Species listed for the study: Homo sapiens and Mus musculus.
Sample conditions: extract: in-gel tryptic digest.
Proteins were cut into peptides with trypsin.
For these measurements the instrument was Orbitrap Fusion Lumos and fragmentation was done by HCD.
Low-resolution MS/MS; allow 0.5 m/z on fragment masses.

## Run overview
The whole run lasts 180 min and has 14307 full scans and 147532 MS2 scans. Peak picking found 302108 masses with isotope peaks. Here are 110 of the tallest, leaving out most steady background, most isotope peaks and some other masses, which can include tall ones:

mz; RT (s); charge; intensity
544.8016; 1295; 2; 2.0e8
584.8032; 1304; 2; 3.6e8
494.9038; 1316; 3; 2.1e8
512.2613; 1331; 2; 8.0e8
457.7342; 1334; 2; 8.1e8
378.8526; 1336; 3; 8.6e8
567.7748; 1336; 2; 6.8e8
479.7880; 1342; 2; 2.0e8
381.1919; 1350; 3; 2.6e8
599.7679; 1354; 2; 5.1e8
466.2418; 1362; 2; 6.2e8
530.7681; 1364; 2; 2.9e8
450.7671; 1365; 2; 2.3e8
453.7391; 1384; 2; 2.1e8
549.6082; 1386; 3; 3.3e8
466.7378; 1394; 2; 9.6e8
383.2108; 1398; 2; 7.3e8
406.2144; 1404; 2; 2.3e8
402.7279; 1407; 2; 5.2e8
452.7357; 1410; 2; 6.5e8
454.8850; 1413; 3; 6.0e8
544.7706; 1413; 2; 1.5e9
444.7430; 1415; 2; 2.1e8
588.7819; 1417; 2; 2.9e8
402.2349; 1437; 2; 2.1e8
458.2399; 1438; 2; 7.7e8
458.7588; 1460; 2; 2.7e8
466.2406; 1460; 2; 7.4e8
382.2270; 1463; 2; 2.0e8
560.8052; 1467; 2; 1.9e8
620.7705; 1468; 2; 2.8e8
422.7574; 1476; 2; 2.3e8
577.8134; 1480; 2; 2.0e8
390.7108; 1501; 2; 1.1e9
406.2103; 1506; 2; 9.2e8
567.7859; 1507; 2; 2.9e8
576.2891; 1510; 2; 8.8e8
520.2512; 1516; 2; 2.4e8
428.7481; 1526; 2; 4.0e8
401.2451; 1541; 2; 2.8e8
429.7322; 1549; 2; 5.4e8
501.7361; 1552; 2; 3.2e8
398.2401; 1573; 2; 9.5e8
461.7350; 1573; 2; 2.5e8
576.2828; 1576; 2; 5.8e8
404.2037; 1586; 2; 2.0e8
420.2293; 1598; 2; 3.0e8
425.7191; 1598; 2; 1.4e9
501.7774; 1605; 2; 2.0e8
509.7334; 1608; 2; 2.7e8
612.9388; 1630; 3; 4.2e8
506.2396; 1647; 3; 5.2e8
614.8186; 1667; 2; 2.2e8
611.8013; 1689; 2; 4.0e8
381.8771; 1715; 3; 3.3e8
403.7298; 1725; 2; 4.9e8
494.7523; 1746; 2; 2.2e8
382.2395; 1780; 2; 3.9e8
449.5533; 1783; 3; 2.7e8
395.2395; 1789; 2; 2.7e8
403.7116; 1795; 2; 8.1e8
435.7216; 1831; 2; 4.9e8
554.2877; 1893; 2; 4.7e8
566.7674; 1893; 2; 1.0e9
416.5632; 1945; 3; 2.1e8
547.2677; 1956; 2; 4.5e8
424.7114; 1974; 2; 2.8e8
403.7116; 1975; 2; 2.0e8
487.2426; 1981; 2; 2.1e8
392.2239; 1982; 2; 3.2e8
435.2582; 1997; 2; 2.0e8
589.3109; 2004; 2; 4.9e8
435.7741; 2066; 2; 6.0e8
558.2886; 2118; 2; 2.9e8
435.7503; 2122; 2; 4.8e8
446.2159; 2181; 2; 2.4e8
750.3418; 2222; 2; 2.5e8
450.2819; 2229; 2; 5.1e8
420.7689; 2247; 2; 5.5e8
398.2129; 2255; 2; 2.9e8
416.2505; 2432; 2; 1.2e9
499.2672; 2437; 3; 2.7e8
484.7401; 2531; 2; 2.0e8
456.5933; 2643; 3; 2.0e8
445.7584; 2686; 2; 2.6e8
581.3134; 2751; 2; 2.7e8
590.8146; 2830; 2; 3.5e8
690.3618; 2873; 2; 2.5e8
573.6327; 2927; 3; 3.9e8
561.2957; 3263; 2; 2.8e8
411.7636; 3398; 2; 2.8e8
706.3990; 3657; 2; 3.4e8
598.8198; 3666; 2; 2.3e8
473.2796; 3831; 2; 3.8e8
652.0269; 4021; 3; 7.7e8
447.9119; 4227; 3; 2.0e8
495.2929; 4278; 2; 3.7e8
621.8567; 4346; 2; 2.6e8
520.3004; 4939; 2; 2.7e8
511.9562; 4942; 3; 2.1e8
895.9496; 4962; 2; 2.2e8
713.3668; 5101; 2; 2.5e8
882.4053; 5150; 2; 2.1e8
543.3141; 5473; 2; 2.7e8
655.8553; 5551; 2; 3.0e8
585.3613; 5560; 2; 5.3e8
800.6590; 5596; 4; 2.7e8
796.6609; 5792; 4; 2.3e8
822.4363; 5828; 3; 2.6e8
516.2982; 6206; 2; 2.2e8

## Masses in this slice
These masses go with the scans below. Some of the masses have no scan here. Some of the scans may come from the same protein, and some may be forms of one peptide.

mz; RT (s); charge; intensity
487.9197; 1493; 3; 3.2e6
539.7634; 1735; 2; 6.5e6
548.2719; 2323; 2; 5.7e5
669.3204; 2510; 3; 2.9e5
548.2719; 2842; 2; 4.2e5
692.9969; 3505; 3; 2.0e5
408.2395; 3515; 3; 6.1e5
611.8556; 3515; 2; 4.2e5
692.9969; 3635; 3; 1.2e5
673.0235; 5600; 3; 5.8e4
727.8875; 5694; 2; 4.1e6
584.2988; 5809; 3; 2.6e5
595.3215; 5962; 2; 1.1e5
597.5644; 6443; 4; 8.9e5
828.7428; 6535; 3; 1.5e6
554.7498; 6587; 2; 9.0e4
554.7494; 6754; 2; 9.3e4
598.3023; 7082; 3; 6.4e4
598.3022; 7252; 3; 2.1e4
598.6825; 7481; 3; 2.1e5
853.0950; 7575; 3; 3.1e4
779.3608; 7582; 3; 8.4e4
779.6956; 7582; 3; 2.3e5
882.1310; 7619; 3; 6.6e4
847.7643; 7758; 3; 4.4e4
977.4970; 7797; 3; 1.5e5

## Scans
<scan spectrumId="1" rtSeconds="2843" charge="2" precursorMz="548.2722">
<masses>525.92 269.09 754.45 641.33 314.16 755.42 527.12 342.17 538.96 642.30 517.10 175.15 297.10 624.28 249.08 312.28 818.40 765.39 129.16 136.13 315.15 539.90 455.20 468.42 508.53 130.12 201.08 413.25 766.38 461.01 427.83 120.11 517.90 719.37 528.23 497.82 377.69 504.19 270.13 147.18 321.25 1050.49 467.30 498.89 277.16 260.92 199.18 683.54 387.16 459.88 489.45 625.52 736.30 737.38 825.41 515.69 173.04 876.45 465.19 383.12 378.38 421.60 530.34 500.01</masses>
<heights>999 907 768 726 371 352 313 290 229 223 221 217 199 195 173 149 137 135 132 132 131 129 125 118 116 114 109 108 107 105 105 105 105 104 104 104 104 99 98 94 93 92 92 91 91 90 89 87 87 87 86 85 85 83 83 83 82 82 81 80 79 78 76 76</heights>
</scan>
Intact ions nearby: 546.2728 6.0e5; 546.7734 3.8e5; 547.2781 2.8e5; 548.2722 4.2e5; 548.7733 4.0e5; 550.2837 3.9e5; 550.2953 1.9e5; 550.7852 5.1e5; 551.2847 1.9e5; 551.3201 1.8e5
What each peak is: 175.15 y1 +R | 312.28 y2 +H | 413.25 y3 +T | 641.33 y5 +NN | 321.25 y5++ | 754.45 y6 +I | 377.69 y6++ | 342.17 b2 +C[Nethylmaleimide]I | 455.20 b3 +I | 624.28 y5-NH3 | 201.08 a1 | 314.16 a2 | 642.30 y5 isotope | 755.42 y6 isotope
Sequence: C[Nethylmaleimide]IINNTHR
How sure: confident, 99%

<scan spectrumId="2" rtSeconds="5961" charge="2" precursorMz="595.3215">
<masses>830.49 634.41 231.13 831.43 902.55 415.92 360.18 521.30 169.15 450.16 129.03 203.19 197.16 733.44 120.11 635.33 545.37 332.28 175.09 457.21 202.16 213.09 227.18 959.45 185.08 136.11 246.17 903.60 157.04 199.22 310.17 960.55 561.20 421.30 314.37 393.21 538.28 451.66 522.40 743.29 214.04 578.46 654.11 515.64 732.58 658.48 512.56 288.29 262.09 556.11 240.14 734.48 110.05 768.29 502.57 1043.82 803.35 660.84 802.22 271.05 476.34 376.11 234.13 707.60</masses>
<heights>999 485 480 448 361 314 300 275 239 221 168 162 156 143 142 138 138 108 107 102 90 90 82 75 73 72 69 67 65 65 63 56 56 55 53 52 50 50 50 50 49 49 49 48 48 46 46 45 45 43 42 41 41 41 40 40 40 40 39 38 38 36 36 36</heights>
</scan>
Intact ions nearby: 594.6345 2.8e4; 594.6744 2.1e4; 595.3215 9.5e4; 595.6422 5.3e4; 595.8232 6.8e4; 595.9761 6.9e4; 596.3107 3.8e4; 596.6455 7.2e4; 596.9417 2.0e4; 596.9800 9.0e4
What each peak is: 175.09 y1 +R | 246.17 y2 +A | 393.21 y3 +F | 450.16 y4 +G | 521.30 y5 +A | 634.41 y6 +L | 733.44 y7 +V | 830.49 y8 +P | 415.92 y8++ | 959.45 y9 +E | 231.13 b2 +[Delta:H(2)C(2)]-FG | 360.18 b3 +E | 457.21 b4 +P | 157.04 y1-H2O | 376.11 y3-NH3 | 213.09 b2-H2O | 538.28 b5-H2O | 203.19 a2 | 332.28 a3 | 120.11 immonium F | 522.40 y5 isotope | 635.33 y6 isotope | 734.48 y7 isotope | 831.43 y8 isotope | 960.55 y9 isotope
Sequence: [Delta:H(2)C(2)]-FGEPVLAGFAR
How sure: leaning, 75%

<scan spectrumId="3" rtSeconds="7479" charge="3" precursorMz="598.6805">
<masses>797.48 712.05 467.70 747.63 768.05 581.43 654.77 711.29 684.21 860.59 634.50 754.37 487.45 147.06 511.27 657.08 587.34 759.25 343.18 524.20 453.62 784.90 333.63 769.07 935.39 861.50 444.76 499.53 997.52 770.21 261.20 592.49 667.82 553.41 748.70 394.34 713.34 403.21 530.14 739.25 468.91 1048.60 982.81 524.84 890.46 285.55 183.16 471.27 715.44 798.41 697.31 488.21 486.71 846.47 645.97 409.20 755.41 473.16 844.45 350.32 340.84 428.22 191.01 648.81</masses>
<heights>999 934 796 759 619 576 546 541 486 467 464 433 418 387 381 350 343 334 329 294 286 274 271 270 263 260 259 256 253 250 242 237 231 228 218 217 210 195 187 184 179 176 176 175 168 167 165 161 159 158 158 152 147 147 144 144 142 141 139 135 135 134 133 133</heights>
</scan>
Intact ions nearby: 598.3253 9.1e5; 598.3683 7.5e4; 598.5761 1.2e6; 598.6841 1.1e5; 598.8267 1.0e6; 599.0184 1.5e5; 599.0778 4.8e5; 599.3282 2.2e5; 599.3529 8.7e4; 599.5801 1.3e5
What each peak is: none
Sequence: none found

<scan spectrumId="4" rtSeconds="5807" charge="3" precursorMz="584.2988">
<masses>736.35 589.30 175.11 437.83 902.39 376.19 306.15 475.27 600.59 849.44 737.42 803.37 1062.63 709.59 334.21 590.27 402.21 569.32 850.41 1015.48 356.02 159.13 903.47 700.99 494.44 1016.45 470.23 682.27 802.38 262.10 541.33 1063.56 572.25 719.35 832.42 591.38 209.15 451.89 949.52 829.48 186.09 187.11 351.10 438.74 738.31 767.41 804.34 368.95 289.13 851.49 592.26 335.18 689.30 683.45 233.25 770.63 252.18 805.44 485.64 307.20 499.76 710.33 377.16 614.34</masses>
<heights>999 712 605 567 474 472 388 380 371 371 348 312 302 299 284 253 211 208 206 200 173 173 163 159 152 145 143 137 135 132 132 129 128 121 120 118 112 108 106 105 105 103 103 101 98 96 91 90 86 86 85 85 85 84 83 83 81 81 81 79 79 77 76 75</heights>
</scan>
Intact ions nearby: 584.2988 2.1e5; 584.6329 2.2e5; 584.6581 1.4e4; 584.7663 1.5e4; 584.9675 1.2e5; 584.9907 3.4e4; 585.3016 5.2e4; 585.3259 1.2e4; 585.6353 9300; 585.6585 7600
What each peak is: 175.11 y1 +R | 289.13 y2 +N | 376.19 y3 +S | 475.27 y4 +V | 589.30 y5 +N | 736.35 y6 +F | 849.44 y7 +L | 1062.63 y9 +NV | 600.59 y10++ +H | 709.59 y12++ +FA | 802.38 y13++ +W | 334.21 b2 +FW | 689.30 b5 +FAH | 803.37 b6 +N | 402.21 b6++ | 902.39 b7 +V | 451.89 b7++ | 1015.48 b8 +L | 572.25 y5-NH3 | 719.35 y6-NH3 | 832.42 y7-NH3 | 306.15 a2 | 159.13 immonium W | 377.16 y3 isotope | 590.27 y5 isotope | 737.42 y6 isotope | 804.34 b6 isotope | 850.41 y7 isotope | 903.47 b7 isotope | 1016.45 b8 isotope | 1063.56 y9 isotope
Sequence: FWFAHNVLFNVSNR
How sure: confident, 99%

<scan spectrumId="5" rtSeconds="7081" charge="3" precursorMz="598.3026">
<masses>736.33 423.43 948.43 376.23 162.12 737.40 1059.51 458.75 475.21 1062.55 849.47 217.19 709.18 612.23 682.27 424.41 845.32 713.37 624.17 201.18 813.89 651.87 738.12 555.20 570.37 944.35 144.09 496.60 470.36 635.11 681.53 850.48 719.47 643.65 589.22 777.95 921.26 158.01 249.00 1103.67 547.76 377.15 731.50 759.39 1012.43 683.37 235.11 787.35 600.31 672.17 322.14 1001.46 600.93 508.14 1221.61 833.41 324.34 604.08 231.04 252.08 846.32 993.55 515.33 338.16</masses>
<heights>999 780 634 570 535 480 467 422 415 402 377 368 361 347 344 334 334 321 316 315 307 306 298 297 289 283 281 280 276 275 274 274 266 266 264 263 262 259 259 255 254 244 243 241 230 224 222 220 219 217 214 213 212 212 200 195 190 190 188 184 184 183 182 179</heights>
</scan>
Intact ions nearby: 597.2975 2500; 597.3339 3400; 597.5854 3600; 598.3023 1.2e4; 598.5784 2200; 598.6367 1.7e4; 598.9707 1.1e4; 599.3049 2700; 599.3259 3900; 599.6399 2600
Compared with scan 4, the neutral mass is about 42.01 Da heavier. Recurring here: scan 4's y4, y5, y6, y7, y9 and y10++. Shifted by that mass, divided by the ion's charge: scan 4's b6 to 845.32, b6++ to 423.43, b7 to 944.35.
What each peak is: 475.21 y4 | 589.22 y5 +N | 736.33 y6 +F | 849.47 y7 +L | 948.43 y8 +V | 1062.55 y9 +N | 600.31 y10++ +H | 845.32 b6 | 423.43 b6++ | 944.35 b7 +V | 162.12 a1 | 376.23 y3 or b2 | 709.18 b11++ or y12++ | 737.40 y6 isotope | 846.32 b6 isotope
Sequence: [Acetyl]-FWFAHNVLFNVSNR
How sure: leaning, 70%

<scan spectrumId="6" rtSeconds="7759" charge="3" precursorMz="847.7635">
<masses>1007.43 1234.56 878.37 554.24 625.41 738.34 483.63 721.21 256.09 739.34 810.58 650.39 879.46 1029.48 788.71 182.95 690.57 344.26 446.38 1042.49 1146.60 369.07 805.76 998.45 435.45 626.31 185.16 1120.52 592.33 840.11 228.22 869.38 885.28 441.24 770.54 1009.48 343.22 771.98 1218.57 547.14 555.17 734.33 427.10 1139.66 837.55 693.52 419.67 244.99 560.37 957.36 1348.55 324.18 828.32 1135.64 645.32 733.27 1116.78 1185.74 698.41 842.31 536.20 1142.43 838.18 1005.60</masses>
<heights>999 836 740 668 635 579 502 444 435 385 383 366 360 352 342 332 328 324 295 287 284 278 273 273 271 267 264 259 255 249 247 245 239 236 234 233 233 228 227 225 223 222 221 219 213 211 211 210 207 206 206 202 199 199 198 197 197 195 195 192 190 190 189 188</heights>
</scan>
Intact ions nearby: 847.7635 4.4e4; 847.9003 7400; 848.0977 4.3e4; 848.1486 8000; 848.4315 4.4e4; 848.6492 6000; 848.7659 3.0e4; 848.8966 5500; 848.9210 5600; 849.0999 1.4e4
What each peak is: 536.20 y4 | 650.39 y5 +N | 878.37 y7 +EV | 1007.43 y8 +E | 1120.52 y9 +L | 1234.56 y10 +N | 788.71 y13++ +DII | 256.09 b2 +[Acetyl]-VN | 369.07 b3 +I | 554.24 b5 +NA | 625.41 b6 +A | 738.34 b7 +L | 837.55 b8 +V | 645.32 b12-H2O++ | 228.22 a2 | 555.17 b5 isotope | 626.31 b6 isotope | 879.46 y7 isotope
Sequence: [Acetyl]-VNINAALVEDIINLEEVNEEMK
How sure: fairly confident, 90%

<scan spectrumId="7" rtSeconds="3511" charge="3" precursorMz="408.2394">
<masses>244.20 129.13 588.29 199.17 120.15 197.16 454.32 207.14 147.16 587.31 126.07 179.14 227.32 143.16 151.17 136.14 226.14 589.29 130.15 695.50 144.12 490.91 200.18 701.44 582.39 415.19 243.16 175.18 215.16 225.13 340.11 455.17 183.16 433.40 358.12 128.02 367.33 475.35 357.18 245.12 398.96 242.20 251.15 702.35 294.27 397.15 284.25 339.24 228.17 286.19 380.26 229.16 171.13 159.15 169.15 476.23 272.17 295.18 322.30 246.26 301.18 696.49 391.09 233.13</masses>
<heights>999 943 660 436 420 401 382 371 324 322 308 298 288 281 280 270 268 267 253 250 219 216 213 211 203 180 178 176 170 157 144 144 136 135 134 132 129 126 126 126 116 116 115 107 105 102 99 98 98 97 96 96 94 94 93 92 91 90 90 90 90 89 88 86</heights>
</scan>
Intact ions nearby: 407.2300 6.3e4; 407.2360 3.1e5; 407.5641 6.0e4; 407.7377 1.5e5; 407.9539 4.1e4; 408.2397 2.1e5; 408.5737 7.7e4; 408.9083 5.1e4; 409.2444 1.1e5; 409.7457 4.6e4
What each peak is: 147.16 y1 +K | 358.12 y3 +PN | 415.19 y4 +G | 490.91 y9++ | 695.50 b6 | 433.40 b8++ +LG | 129.13 y1-H2O | 225.13 b2-H2O | 215.16 a2 | 243.16 b2 or y2-H2O | 696.49 b6 isotope
Sequence: LEEILPLGPNK
How sure: fairly confident, 90%

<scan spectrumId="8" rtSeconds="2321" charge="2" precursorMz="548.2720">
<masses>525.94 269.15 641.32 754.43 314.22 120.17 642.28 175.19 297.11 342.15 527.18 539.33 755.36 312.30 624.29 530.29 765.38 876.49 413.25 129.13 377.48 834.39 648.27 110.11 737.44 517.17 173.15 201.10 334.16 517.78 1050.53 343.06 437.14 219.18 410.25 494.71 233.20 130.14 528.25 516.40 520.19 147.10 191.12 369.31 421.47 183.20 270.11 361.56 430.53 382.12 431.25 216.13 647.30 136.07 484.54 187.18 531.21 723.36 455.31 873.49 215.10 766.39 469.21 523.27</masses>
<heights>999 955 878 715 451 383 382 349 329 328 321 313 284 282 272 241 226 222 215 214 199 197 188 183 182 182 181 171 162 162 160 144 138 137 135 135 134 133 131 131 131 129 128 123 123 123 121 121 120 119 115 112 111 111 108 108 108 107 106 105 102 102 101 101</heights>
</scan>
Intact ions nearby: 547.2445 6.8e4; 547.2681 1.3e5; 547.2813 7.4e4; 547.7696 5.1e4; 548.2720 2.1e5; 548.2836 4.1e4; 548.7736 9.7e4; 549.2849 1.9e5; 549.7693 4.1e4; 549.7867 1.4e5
The same precursor as scan 1, but 9 min earlier. The peaks in common include that scan's b2, b3, y1, y3, y5 and y6.
What each peak is: 175.19 y1 +R | 413.25 y3 +TH | 641.32 y5 +NN | 754.43 y6 +I | 342.15 b2 +C[Nethylmaleimide]I | 455.31 b3 +I | 624.29 y5-NH3 | 737.44 y6-NH3 | 201.10 a1 | 314.22 a2 | 312.30 y2 or y5-H2O++ | 539.33 parent-H2O++ | 110.11 immonium H | 642.28 y5 isotope | 755.36 y6 isotope
Sequence: C[Nethylmaleimide]IINNTHR
How sure: confident, 99%

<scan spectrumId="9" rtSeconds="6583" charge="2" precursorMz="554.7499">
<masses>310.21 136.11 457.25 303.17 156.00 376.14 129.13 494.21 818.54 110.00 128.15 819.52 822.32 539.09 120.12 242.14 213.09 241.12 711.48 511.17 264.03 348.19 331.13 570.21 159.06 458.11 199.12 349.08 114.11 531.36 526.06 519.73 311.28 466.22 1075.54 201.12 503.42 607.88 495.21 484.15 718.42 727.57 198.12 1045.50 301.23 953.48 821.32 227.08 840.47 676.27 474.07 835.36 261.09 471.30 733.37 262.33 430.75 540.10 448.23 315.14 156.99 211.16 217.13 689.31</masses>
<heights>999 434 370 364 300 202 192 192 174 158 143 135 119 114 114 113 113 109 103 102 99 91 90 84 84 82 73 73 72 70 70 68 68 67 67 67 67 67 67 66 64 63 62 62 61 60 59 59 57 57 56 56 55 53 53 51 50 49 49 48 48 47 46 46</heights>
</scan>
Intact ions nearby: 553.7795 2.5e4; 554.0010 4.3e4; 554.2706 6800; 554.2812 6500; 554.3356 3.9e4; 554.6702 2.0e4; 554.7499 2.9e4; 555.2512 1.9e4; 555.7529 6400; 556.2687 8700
What each peak is: 156.00 y1 +H | 213.09 y2 +G | 310.21 y3 +P | 457.25 y4 +F | 570.21 y5 +L | 733.37 y6 +Y | 376.14 b2 +C[Nethylmaleimide]F | 539.09 b3 +Y | 953.48 b7 | 201.12 a1 | 348.19 a2 | 511.17 a3 | 110.00 immonium H | 120.12 immonium F | 136.11 immonium Y | 458.11 y4 isotope | 540.10 b3 isotope
Sequence: C[Nethylmaleimide]FYLFPGH
How sure: confident, 99%

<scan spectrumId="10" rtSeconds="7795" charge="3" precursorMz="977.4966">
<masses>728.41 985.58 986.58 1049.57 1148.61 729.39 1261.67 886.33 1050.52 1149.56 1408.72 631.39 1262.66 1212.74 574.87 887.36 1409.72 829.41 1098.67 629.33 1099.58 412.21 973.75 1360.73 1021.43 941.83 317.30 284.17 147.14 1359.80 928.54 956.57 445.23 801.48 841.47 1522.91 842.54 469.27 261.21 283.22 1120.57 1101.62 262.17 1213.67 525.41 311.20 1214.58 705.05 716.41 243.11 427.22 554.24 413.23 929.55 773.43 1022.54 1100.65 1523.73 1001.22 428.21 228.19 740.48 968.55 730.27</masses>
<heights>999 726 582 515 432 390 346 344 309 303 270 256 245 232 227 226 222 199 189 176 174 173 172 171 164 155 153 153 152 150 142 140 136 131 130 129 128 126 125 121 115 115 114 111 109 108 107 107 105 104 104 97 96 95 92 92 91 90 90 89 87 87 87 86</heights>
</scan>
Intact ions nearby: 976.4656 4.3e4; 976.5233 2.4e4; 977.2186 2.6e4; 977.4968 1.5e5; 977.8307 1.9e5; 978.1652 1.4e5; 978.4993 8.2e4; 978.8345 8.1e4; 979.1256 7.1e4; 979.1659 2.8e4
What each peak is: 147.14 y1 +K | 317.30 y3 +GL | 445.23 y4 +Q | 631.39 y5 +W | 728.41 y6 +P | 841.47 y7 +L | 928.54 y8 +S | 985.58 y9 +G | 1098.67 y10 +L | 1212.74 y11 +N | 1359.80 y12 +F | 1522.91 y13 +Y | 941.83 y16++ +VLM[Oxidation] | 629.33 b5 | 716.41 b6 +S | 829.41 b7 +L | 886.33 b8 +G | 1049.57 b9 +Y | 525.41 b9++ | 1148.61 b10 +V | 574.87 b10++ | 1261.67 b11 +L | 1408.72 b12 +M[Oxidation] | 705.05 b12++ | 973.75 b16++ | 427.22 y4-H2O | 968.55 y9-NH3 | 801.48 a7 | 1120.57 a10 | 729.39 y6 isotope | 887.36 b8 isotope | 929.55 y8 isotope | 986.58 y9 isotope | 1050.52 b9 isotope | 1149.56 b10 isotope | 1213.67 y11 isotope | 1262.66 b11 isotope | 1409.72 b12 isotope | 1523.73 y13 isotope
Sequence: RDDLESLGYVLM[Oxidation]YFNLGSLPWQGLK
How sure: confident, 99%

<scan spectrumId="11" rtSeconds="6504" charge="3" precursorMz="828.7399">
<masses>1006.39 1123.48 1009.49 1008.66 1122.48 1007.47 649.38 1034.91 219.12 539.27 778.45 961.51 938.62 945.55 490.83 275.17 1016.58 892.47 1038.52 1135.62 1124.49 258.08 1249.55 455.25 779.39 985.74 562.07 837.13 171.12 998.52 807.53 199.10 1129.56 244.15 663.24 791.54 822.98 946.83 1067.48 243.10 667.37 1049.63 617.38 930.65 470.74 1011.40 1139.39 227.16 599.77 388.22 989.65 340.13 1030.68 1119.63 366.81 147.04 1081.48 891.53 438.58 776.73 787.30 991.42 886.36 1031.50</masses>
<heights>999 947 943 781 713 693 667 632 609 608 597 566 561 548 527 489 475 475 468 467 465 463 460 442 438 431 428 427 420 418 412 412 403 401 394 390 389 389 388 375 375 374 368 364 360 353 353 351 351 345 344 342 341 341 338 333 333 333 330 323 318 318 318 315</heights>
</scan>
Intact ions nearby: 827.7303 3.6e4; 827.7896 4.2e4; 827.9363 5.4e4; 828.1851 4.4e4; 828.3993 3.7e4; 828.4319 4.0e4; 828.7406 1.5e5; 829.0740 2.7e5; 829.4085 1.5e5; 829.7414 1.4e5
What each peak is: none
Sequence: unassigned

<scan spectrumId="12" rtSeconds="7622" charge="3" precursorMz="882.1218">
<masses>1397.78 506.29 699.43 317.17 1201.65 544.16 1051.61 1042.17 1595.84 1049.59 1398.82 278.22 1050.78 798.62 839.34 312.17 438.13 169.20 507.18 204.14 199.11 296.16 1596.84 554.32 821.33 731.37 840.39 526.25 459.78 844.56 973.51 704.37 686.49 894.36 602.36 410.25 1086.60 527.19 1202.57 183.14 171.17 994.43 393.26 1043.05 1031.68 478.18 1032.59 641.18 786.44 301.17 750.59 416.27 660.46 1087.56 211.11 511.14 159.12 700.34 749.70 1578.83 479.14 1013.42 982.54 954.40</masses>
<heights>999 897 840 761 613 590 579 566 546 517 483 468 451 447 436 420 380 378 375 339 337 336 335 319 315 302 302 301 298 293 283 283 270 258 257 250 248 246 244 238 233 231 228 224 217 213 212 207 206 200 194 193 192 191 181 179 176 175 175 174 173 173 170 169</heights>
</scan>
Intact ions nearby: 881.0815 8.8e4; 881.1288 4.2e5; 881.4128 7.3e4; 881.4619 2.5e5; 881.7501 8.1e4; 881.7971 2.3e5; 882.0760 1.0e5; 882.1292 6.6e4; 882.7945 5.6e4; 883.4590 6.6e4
What each peak is: 204.14 y2 +GK | 317.17 y3 +L | 416.27 y4 +V | 602.36 y5 +W | 731.37 y6 +E | 844.56 y7 +L | 973.51 y8 +E | 1086.60 y9 +L | 1201.65 y10 +D | 1397.78 y12 +PV | 699.43 y12++ | 1595.84 y14 +PT | 798.62 y14++ | 954.40 y17++ +TPL | 301.17 b3 +N[Deamidated]GQ | 544.16 b6 +GDA | 641.18 b7 +P | 839.34 b9 +PT | 1049.59 b11 +PL | 1578.83 y14-NH3 | 821.33 b9-H2O | 159.12 immonium W | 840.39 b9 isotope | 1087.56 y9 isotope | 1202.57 y10 isotope | 1398.82 y12 isotope | 1596.84 y14 isotope
Sequence: N[Deamidated]GQGDAPPTPLPTPVDLELEWVLGK
How sure: fairly confident, 95%
Runners-up: NGQ[Deamidated]GDAPPTPLPTPVDLELEWVLGK [doubtful, 5%]
The doubt is over which residue is modified.

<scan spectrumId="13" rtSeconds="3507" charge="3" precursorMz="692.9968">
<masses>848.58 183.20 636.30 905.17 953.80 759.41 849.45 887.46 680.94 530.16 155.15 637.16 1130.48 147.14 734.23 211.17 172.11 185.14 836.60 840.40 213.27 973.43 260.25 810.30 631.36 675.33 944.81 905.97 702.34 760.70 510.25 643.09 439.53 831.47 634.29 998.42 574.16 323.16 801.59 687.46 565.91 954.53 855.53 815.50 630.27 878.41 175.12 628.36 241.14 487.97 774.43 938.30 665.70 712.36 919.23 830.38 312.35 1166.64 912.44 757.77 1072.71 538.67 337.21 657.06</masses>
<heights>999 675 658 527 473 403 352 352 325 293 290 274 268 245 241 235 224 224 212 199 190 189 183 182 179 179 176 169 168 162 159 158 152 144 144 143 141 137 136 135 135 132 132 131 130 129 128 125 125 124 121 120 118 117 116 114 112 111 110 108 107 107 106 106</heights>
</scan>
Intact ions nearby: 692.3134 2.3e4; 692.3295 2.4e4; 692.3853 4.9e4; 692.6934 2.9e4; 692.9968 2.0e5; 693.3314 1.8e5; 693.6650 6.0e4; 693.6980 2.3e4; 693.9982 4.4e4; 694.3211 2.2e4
What each peak is: 147.14 y1 +K | 260.25 y2 +L | 323.16 y6++ | 702.34 y7 +G | 759.41 y8 +G | 830.38 y9 +A | 887.46 y10 +G | 1130.48 y12 +DQ | 565.91 y12++ | 634.29 y13++ +H | 734.23 y15++ +SL | 848.58 y16++ +C[Nethylmaleimide] | 905.17 y17++ +I | 953.80 y18++ +P | 636.30 y18+++ | 172.11 b2 +GN | 810.30 b7 | 774.43 b15++ | 628.36 y6-NH3 | 241.14 a3
Sequence: GNPIC[Nethylmaleimide]SLHDQGAGGN[Deamidated]GNVLK
How sure: fairly confident, 95%

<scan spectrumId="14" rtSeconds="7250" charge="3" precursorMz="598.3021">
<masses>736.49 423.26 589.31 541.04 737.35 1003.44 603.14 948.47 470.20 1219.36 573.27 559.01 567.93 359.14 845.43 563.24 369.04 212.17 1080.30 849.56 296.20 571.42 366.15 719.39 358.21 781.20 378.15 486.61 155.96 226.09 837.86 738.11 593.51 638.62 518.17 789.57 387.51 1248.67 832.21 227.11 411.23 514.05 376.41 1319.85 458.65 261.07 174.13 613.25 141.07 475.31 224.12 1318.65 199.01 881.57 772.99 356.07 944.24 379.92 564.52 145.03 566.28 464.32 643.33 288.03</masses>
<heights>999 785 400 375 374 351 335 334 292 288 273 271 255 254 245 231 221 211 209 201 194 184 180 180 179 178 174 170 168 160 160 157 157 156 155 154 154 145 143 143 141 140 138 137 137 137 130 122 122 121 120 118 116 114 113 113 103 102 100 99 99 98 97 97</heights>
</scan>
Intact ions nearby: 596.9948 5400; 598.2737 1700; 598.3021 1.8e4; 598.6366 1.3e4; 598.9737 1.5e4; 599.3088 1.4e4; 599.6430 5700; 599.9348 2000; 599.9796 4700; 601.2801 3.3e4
Relative to scan 4, this peptide measures about 42.01 Da heavier. Shared peaks include scan 4's y4, y5, y6 and y7. Shifted by that mass, divided by the ion's charge: scan 4's b6 to 845.43, b6++ to 423.26.
What each peak is: 475.31 y4 | 589.31 y5 +N | 736.49 y6 +F | 849.56 y7 +L | 948.47 y8 +V | 366.15 b5++ | 845.43 b6 +N | 423.26 b6++ | 603.14 b9++ +VLF | 1318.65 b10 +N | 571.42 y5-H2O | 719.39 y6-NH3 | 566.28 a4 | 358.21 b2-H2O or y3-H2O | 359.14 y3-NH3 or b2-NH3 | 376.41 y3 or b2 | 737.35 y6 isotope
Sequence: [Acetyl]-FWFAHNVLFNVSNR
How sure: leaning, 70%

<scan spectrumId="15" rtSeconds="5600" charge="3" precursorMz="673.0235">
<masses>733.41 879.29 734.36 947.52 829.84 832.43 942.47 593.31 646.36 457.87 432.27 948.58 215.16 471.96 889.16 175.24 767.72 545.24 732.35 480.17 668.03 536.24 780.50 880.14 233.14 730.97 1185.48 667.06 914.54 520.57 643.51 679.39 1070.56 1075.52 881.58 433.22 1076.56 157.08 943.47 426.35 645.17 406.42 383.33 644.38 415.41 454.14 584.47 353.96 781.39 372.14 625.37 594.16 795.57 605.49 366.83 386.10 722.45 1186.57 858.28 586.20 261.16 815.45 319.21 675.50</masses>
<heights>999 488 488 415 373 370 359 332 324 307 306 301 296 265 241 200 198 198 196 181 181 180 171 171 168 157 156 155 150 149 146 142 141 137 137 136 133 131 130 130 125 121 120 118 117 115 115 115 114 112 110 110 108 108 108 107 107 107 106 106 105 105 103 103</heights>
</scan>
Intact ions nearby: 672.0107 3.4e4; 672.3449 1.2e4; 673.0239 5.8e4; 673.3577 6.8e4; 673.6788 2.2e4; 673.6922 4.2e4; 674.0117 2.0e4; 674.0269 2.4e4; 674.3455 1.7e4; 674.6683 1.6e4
What each peak is: 175.24 y1 +R | 319.21 y3 +GS | 432.27 y4 +I | 545.24 y5 +I | 646.36 y6 +T | 733.41 y7 +S | 832.43 y8 +V | 947.52 y9 +D | 1075.52 y10 +Q | 643.51 y12++ +PL | 645.17 b5 | 732.35 b6 +S | 366.83 b6++ | 415.41 b7++ +P | 942.47 b8 +L | 471.96 b8++ | 1070.56 b9 +Q | 536.24 b9++ | 1185.48 b10 +D | 593.31 b10++ | 157.08 y1-H2O | 815.45 y8-NH3 | 584.47 b10-H2O++ | 667.06 parent-H2O+++ | 734.36 y7 isotope | 943.47 b8 isotope | 948.58 y9 isotope | 1186.57 b10 isotope
Sequence: FPRPM[Oxidation]SPLQDVSTIIGSR
How sure: confident, 99%

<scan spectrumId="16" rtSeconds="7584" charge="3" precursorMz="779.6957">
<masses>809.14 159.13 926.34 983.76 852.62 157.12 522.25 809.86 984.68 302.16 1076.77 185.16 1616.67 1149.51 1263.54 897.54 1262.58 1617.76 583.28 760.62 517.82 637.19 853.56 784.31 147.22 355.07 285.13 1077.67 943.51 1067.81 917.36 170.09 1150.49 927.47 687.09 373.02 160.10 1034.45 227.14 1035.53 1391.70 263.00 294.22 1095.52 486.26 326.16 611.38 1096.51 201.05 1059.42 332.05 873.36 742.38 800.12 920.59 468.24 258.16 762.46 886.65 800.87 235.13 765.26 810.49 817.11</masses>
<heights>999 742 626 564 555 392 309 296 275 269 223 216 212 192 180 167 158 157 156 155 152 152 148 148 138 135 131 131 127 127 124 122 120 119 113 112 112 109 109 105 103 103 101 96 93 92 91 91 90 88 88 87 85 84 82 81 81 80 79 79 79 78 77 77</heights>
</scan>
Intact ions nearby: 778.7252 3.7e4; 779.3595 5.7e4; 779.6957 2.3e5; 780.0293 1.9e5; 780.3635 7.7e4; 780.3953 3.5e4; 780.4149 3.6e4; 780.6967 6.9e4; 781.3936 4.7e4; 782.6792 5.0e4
What each peak is: 147.22 y1 +K | 294.22 y2 +F | 522.25 y3 +C[Nethylmaleimide] | 637.19 y4 +D | 784.31 y5 +F | 897.54 y6 +L | 1034.45 y7 +H | 517.82 y7++ | 1149.51 y8 +D | 1262.58 y9 +L | 760.62 y11++ +EQ | 1616.67 y12 +P | 809.14 y12++ | 852.62 y13++ +S | 926.34 y14++ +F | 983.76 y15++ +D | 1076.77 y16++ +W | 185.16 b2 +LA | 486.26 b4 +WD | 1095.52 b17++ | 468.24 b4-H2O | 157.12 a2 | 159.13 immonium W | 1150.49 y8 isotope | 1617.76 y12 isotope
Sequence: LAWDFSPEQLDHLFDC[Nethylmaleimide]FK isolated at M+1
How sure: confident, 98%

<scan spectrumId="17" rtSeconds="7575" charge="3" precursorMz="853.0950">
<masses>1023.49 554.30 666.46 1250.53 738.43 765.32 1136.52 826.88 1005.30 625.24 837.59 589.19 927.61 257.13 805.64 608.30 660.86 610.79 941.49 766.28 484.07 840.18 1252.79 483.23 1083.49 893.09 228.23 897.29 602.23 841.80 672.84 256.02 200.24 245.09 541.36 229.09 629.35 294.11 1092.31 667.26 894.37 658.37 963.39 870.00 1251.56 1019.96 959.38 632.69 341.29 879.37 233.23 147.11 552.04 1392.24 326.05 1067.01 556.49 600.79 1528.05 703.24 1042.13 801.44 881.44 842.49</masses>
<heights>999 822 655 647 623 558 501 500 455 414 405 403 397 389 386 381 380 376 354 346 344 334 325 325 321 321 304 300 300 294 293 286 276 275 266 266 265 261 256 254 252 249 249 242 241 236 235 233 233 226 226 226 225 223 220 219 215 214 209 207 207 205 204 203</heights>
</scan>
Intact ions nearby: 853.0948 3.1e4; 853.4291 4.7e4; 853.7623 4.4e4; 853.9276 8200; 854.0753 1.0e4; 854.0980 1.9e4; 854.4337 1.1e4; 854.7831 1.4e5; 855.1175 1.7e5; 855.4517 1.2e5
Relative to scan 6, this peptide measures about 15.99 Da heavier. Recurring here: that scan's b2, b5, b6, b7 and b8. Shifted by that mass: scan 6's y5 to 666.46, y7 to 894.37, y8 to 1023.49, y9 to 1136.52, y10 to 1250.53.
What each peak is: 147.11 y1 +K | 294.11 y2 +M[Oxidation] | 666.46 y5 +NEE | 765.32 y6 +V | 894.37 y7 +E | 1023.49 y8 +E | 1136.52 y9 +L | 1250.53 y10 +N | 256.02 b2 +[Acetyl]-VN | 483.23 b4 +IN | 554.30 b5 +A | 625.24 b6 +A | 738.43 b7 +L | 837.59 b8 +V | 541.36 b10++ +ED | 897.29 b16++ | 608.30 b6-NH3 | 228.23 a2 | 341.29 a3 | 766.28 y6 isotope | 1251.56 y10 isotope
Sequence: [Acetyl]-VNINAALVEDIINLEEVNEEM[Oxidation]K
How sure: leaning, 80%

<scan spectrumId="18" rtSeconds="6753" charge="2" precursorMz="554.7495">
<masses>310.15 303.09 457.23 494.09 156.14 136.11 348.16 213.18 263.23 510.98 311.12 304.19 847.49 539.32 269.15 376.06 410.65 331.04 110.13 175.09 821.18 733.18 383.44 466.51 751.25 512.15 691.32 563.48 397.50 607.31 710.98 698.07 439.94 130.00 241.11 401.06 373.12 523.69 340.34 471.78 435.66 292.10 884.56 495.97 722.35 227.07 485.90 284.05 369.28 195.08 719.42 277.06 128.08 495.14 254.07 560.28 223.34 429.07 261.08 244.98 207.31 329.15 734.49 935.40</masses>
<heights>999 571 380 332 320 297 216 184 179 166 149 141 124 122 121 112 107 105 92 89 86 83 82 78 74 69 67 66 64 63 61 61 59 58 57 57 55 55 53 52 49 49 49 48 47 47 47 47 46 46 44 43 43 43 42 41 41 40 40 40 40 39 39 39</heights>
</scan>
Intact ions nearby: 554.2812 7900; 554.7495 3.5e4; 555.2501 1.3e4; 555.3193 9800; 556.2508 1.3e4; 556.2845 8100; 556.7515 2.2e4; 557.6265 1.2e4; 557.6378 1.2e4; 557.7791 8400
Same precursor as scan 9, but 3 min later. Recurring here: that scan's b2, b3, y1, y2, y3, y4 and y6.
What each peak is: 156.14 y1 +H | 213.18 y2 +G | 310.15 y3 +P | 457.23 y4 +F | 733.18 y6 +YL | 376.06 b2 +C[Nethylmaleimide]F | 539.32 b3 +Y | 195.08 y2-H2O | 292.10 y3-H2O | 935.40 b7-H2O | 348.16 a2 | 510.98 a3 | 110.13 immonium H | 136.11 immonium Y
Sequence: C[Nethylmaleimide]FYLFPGH
How sure: confident, 98%

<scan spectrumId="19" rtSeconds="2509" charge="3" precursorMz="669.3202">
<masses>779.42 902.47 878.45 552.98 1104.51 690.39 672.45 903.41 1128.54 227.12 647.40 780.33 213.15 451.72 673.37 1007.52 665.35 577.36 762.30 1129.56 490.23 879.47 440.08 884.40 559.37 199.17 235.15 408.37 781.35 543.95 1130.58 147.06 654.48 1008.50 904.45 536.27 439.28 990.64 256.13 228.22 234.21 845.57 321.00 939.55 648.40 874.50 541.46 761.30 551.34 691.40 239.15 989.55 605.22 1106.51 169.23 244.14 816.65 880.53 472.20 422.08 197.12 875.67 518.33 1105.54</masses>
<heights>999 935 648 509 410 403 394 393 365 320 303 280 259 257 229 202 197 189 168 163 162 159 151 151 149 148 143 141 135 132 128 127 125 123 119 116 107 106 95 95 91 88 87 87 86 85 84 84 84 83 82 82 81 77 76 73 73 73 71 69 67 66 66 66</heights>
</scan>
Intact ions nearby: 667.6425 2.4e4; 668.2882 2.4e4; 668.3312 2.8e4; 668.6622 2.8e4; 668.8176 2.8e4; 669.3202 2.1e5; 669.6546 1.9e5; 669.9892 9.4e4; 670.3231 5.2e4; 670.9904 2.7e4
What each peak is: 147.06 y1 +K | 234.21 y2 +S | 408.37 y4 +SS | 536.27 y5 +Q | 665.35 y6 +E | 779.42 y7 +N | 878.45 y8 +V | 1007.52 y9 +E | 1104.51 y10 +P | 552.98 y10++ | 256.13 b2 +[Acetyl]-VN | 490.23 b4 +PH | 577.36 b5 +S | 690.39 b6 +L | 902.47 b8 +PD | 451.72 b8++ | 1128.54 b10 +PE | 518.33 y5-H2O | 543.95 y10-H2O++ | 239.15 b2-NH3 | 472.20 b4-H2O | 559.37 b5-H2O | 672.45 b6-H2O | 884.40 b8-H2O | 874.50 a8 | 691.40 b6 isotope | 780.33 y7 isotope | 879.47 y8 isotope | 903.41 b8 isotope | 1008.50 y9 isotope | 1105.54 y10 isotope | 1129.56 b10 isotope
Sequence: [Acetyl]-VNPHSLPDPEVNEQSSSK
How sure: leaning, 80%

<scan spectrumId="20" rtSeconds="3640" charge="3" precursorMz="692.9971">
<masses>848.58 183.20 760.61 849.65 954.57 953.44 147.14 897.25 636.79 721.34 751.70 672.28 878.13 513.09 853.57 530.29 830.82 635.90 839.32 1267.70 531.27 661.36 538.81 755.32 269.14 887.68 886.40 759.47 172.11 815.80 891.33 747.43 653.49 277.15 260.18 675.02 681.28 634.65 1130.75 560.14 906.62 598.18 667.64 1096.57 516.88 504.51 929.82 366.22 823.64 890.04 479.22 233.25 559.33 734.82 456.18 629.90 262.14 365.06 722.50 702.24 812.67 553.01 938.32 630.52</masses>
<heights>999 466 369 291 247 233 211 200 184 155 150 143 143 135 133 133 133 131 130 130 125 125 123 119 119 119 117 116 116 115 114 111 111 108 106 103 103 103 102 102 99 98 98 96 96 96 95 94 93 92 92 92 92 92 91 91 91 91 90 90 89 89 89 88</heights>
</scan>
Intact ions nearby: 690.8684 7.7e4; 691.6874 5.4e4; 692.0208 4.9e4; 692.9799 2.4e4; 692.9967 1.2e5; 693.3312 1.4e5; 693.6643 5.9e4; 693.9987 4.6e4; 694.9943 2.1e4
Same precursor as scan 13, but 2 min later. Shared peaks include that scan's y1, y2, y7, y8, y12, y13++, y16++ and y18++.
What each peak is: 147.14 y1 +K | 260.18 y2 +L | 530.29 y5 +GNV | 702.24 y7 +GN[Deamidated] | 759.47 y8 +G | 1130.75 y12 | 1267.70 y13 +H | 634.65 y13++ | 734.82 y15++ +SL | 848.58 y16++ +C[Nethylmaleimide] | 953.44 y18++ +PI | 172.11 b2 +GN | 269.14 b3 +P
Sequence: GNPIC[Nethylmaleimide]SLHDQGAGGN[Deamidated]GNVLK
How sure: fairly confident, 90%
Runners-up: GNPIC[Nethylmaleimide]SLHDQGAGGNGN[Deamidated]VLK [doubtful, 5%]
The doubt is over which residue is modified.

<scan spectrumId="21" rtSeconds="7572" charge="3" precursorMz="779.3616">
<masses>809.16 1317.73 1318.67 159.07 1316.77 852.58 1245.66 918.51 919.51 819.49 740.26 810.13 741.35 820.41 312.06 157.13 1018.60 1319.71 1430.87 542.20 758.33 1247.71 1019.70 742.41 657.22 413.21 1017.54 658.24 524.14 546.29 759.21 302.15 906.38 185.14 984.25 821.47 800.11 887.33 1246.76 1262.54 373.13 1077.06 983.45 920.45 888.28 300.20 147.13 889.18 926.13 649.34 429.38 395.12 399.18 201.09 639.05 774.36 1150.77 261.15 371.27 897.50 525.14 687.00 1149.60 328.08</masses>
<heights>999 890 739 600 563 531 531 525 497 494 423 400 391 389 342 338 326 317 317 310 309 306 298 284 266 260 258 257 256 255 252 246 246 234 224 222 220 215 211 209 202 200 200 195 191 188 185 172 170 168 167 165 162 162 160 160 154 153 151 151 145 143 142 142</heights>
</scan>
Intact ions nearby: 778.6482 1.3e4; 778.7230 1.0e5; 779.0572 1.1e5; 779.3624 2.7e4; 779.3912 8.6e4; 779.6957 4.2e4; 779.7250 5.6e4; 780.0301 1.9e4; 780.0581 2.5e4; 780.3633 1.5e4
What each peak is: 147.13 y1 +K | 897.50 y6 | 1149.60 y8 +DH | 1262.54 y9 +L | 809.16 y12++ +PEQ | 852.58 y13++ +S | 926.13 y14++ +F | 983.45 y15++ +D | 185.14 b2 +LA | 371.27 b3 +W | 1017.54 y7-NH3 | 687.00 y10-H2O++ | 157.13 a2 | 159.07 immonium W
Sequence: LAWDFSPEQLDHLFDC[Nethylmaleimide]FK
How sure: confident, 99%

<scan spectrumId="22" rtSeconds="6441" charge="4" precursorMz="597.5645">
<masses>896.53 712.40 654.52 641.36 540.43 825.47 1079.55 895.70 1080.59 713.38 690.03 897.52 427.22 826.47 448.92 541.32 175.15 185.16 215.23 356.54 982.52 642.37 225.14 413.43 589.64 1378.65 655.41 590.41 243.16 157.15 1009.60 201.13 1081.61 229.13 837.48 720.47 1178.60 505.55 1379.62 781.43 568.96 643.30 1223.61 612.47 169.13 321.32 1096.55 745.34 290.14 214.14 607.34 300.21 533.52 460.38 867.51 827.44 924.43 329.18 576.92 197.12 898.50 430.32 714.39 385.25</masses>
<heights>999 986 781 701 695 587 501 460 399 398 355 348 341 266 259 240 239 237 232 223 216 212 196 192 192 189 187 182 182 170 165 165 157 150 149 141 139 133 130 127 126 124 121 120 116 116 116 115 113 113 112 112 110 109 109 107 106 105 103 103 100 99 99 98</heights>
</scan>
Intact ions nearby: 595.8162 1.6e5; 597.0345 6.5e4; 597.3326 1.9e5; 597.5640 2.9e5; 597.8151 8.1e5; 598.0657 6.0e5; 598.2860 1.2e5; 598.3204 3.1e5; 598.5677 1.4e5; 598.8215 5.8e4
What each peak is: 175.15 y1 +R | 290.14 y2 +D | 427.22 y3 +H | 214.14 y3++ | 641.36 y5 +TL | 321.32 y5++ | 712.40 y6 +A | 825.47 y7 +L | 413.43 y7++ | 896.53 y8 +A | 448.92 y8++ | 1009.60 y9 +I | 505.55 y9++ | 1080.59 y10 +A | 895.70 y17++ | 243.16 b2 +[Acetyl]-LS | 1079.55 b10 | 1178.60 b11 +V | 654.52 b12++ +E | 1378.65 b13 +A | 690.03 b13++ | 924.43 b18++ | 157.15 y1-H2O | 225.14 b2-H2O | 215.23 a2 | 540.43 y4 or b10++ | 642.37 y5 isotope | 713.38 y6 isotope | 826.47 y7 isotope | 897.52 y8 isotope | 1081.61 y10 isotope | 1379.62 b13 isotope
Sequence: [Acetyl]-LSFAHPPSAEVEAIALATLHDR
How sure: leaning, 65%

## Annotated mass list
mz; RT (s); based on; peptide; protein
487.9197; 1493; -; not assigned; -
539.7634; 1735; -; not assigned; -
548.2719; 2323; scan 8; C[Nethylmaleimide]IINNTHR; USP9X (or a close relative)
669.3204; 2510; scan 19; [Acetyl]-VNPHSLPDPEVNEQSSSK (uncertain); POP1, if the peptide is right
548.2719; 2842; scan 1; C[Nethylmaleimide]IINNTHR; USP9X (or a close relative)
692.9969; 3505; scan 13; GNPIC[Nethylmaleimide]SLHDQGAGGN[Deamidated]GNVLK; PFAS
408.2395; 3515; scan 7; LEEILPLGPNK; FAM120B
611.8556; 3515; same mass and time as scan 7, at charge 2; LEEILPLGPNK; FAM120B
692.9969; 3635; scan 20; GNPIC[Nethylmaleimide]SLHDQGAGGN[Deamidated]GNVLK (site uncertain); PFAS
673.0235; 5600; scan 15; FPRPM[Oxidation]SPLQDVSTIIGSR; RELCH
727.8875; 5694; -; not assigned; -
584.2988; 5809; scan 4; FWFAHNVLFNVSNR; USP9X
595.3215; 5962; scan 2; [Delta:H(2)C(2)]-FGEPVLAGFAR (uncertain); PFAS, if the peptide is right
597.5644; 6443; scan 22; [Acetyl]-LSFAHPPSAEVEAIALATLHDR (uncertain); PFAS, if the peptide is right
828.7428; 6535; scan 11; not assigned; -
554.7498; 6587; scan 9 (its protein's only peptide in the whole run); C[Nethylmaleimide]FYLFPGH; CASP1 (rests on one peptide)
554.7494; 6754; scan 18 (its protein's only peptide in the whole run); C[Nethylmaleimide]FYLFPGH; CASP1 (rests on one peptide)
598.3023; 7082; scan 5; [Acetyl]-FWFAHNVLFNVSNR (uncertain); USP9X, if the peptide is right
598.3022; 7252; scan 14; [Acetyl]-FWFAHNVLFNVSNR (uncertain); USP9X, if the peptide is right
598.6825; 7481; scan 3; not assigned; -
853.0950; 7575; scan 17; [Acetyl]-VNINAALVEDIINLEEVNEEM[Oxidation]K (uncertain); MRRF, if the peptide is right
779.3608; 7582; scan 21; LAWDFSPEQLDHLFDC[Nethylmaleimide]FK; USP9X
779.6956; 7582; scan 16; LAWDFSPEQLDHLFDC[Nethylmaleimide]FK isolated at M+1; USP9X
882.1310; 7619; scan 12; N[Deamidated]GQGDAPPTPLPTPVDLELEWVLGK (site uncertain); PFAS
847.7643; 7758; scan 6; [Acetyl]-VNINAALVEDIINLEEVNEEMK; MRRF
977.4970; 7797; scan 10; RDDLESLGYVLM[Oxidation]YFNLGSLPWQGLK; CSNK1D (or a close relative)

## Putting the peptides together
- Scans 1, 4, 8, 16 and 21: 3 peptides of Ubiquitin carboxyl-terminal hydrolase 9X (USP9X, Q93008, Homo sapiens). These scans cover residues 147-154, 456-473 and 2086-2099 of its 2554 residues. 1 of the peptides could also come from a close relative. Scans 5 and 14 may belong here too.
- Scans 12, 13 and 20: 2 peptides of Phosphoribosylformylglycinamidine synthase (PFAS, O15067, Homo sapiens). These scans cover residues 508-527 and 611-635 of its 1338 residues. Scans 2 and 22 may belong here too.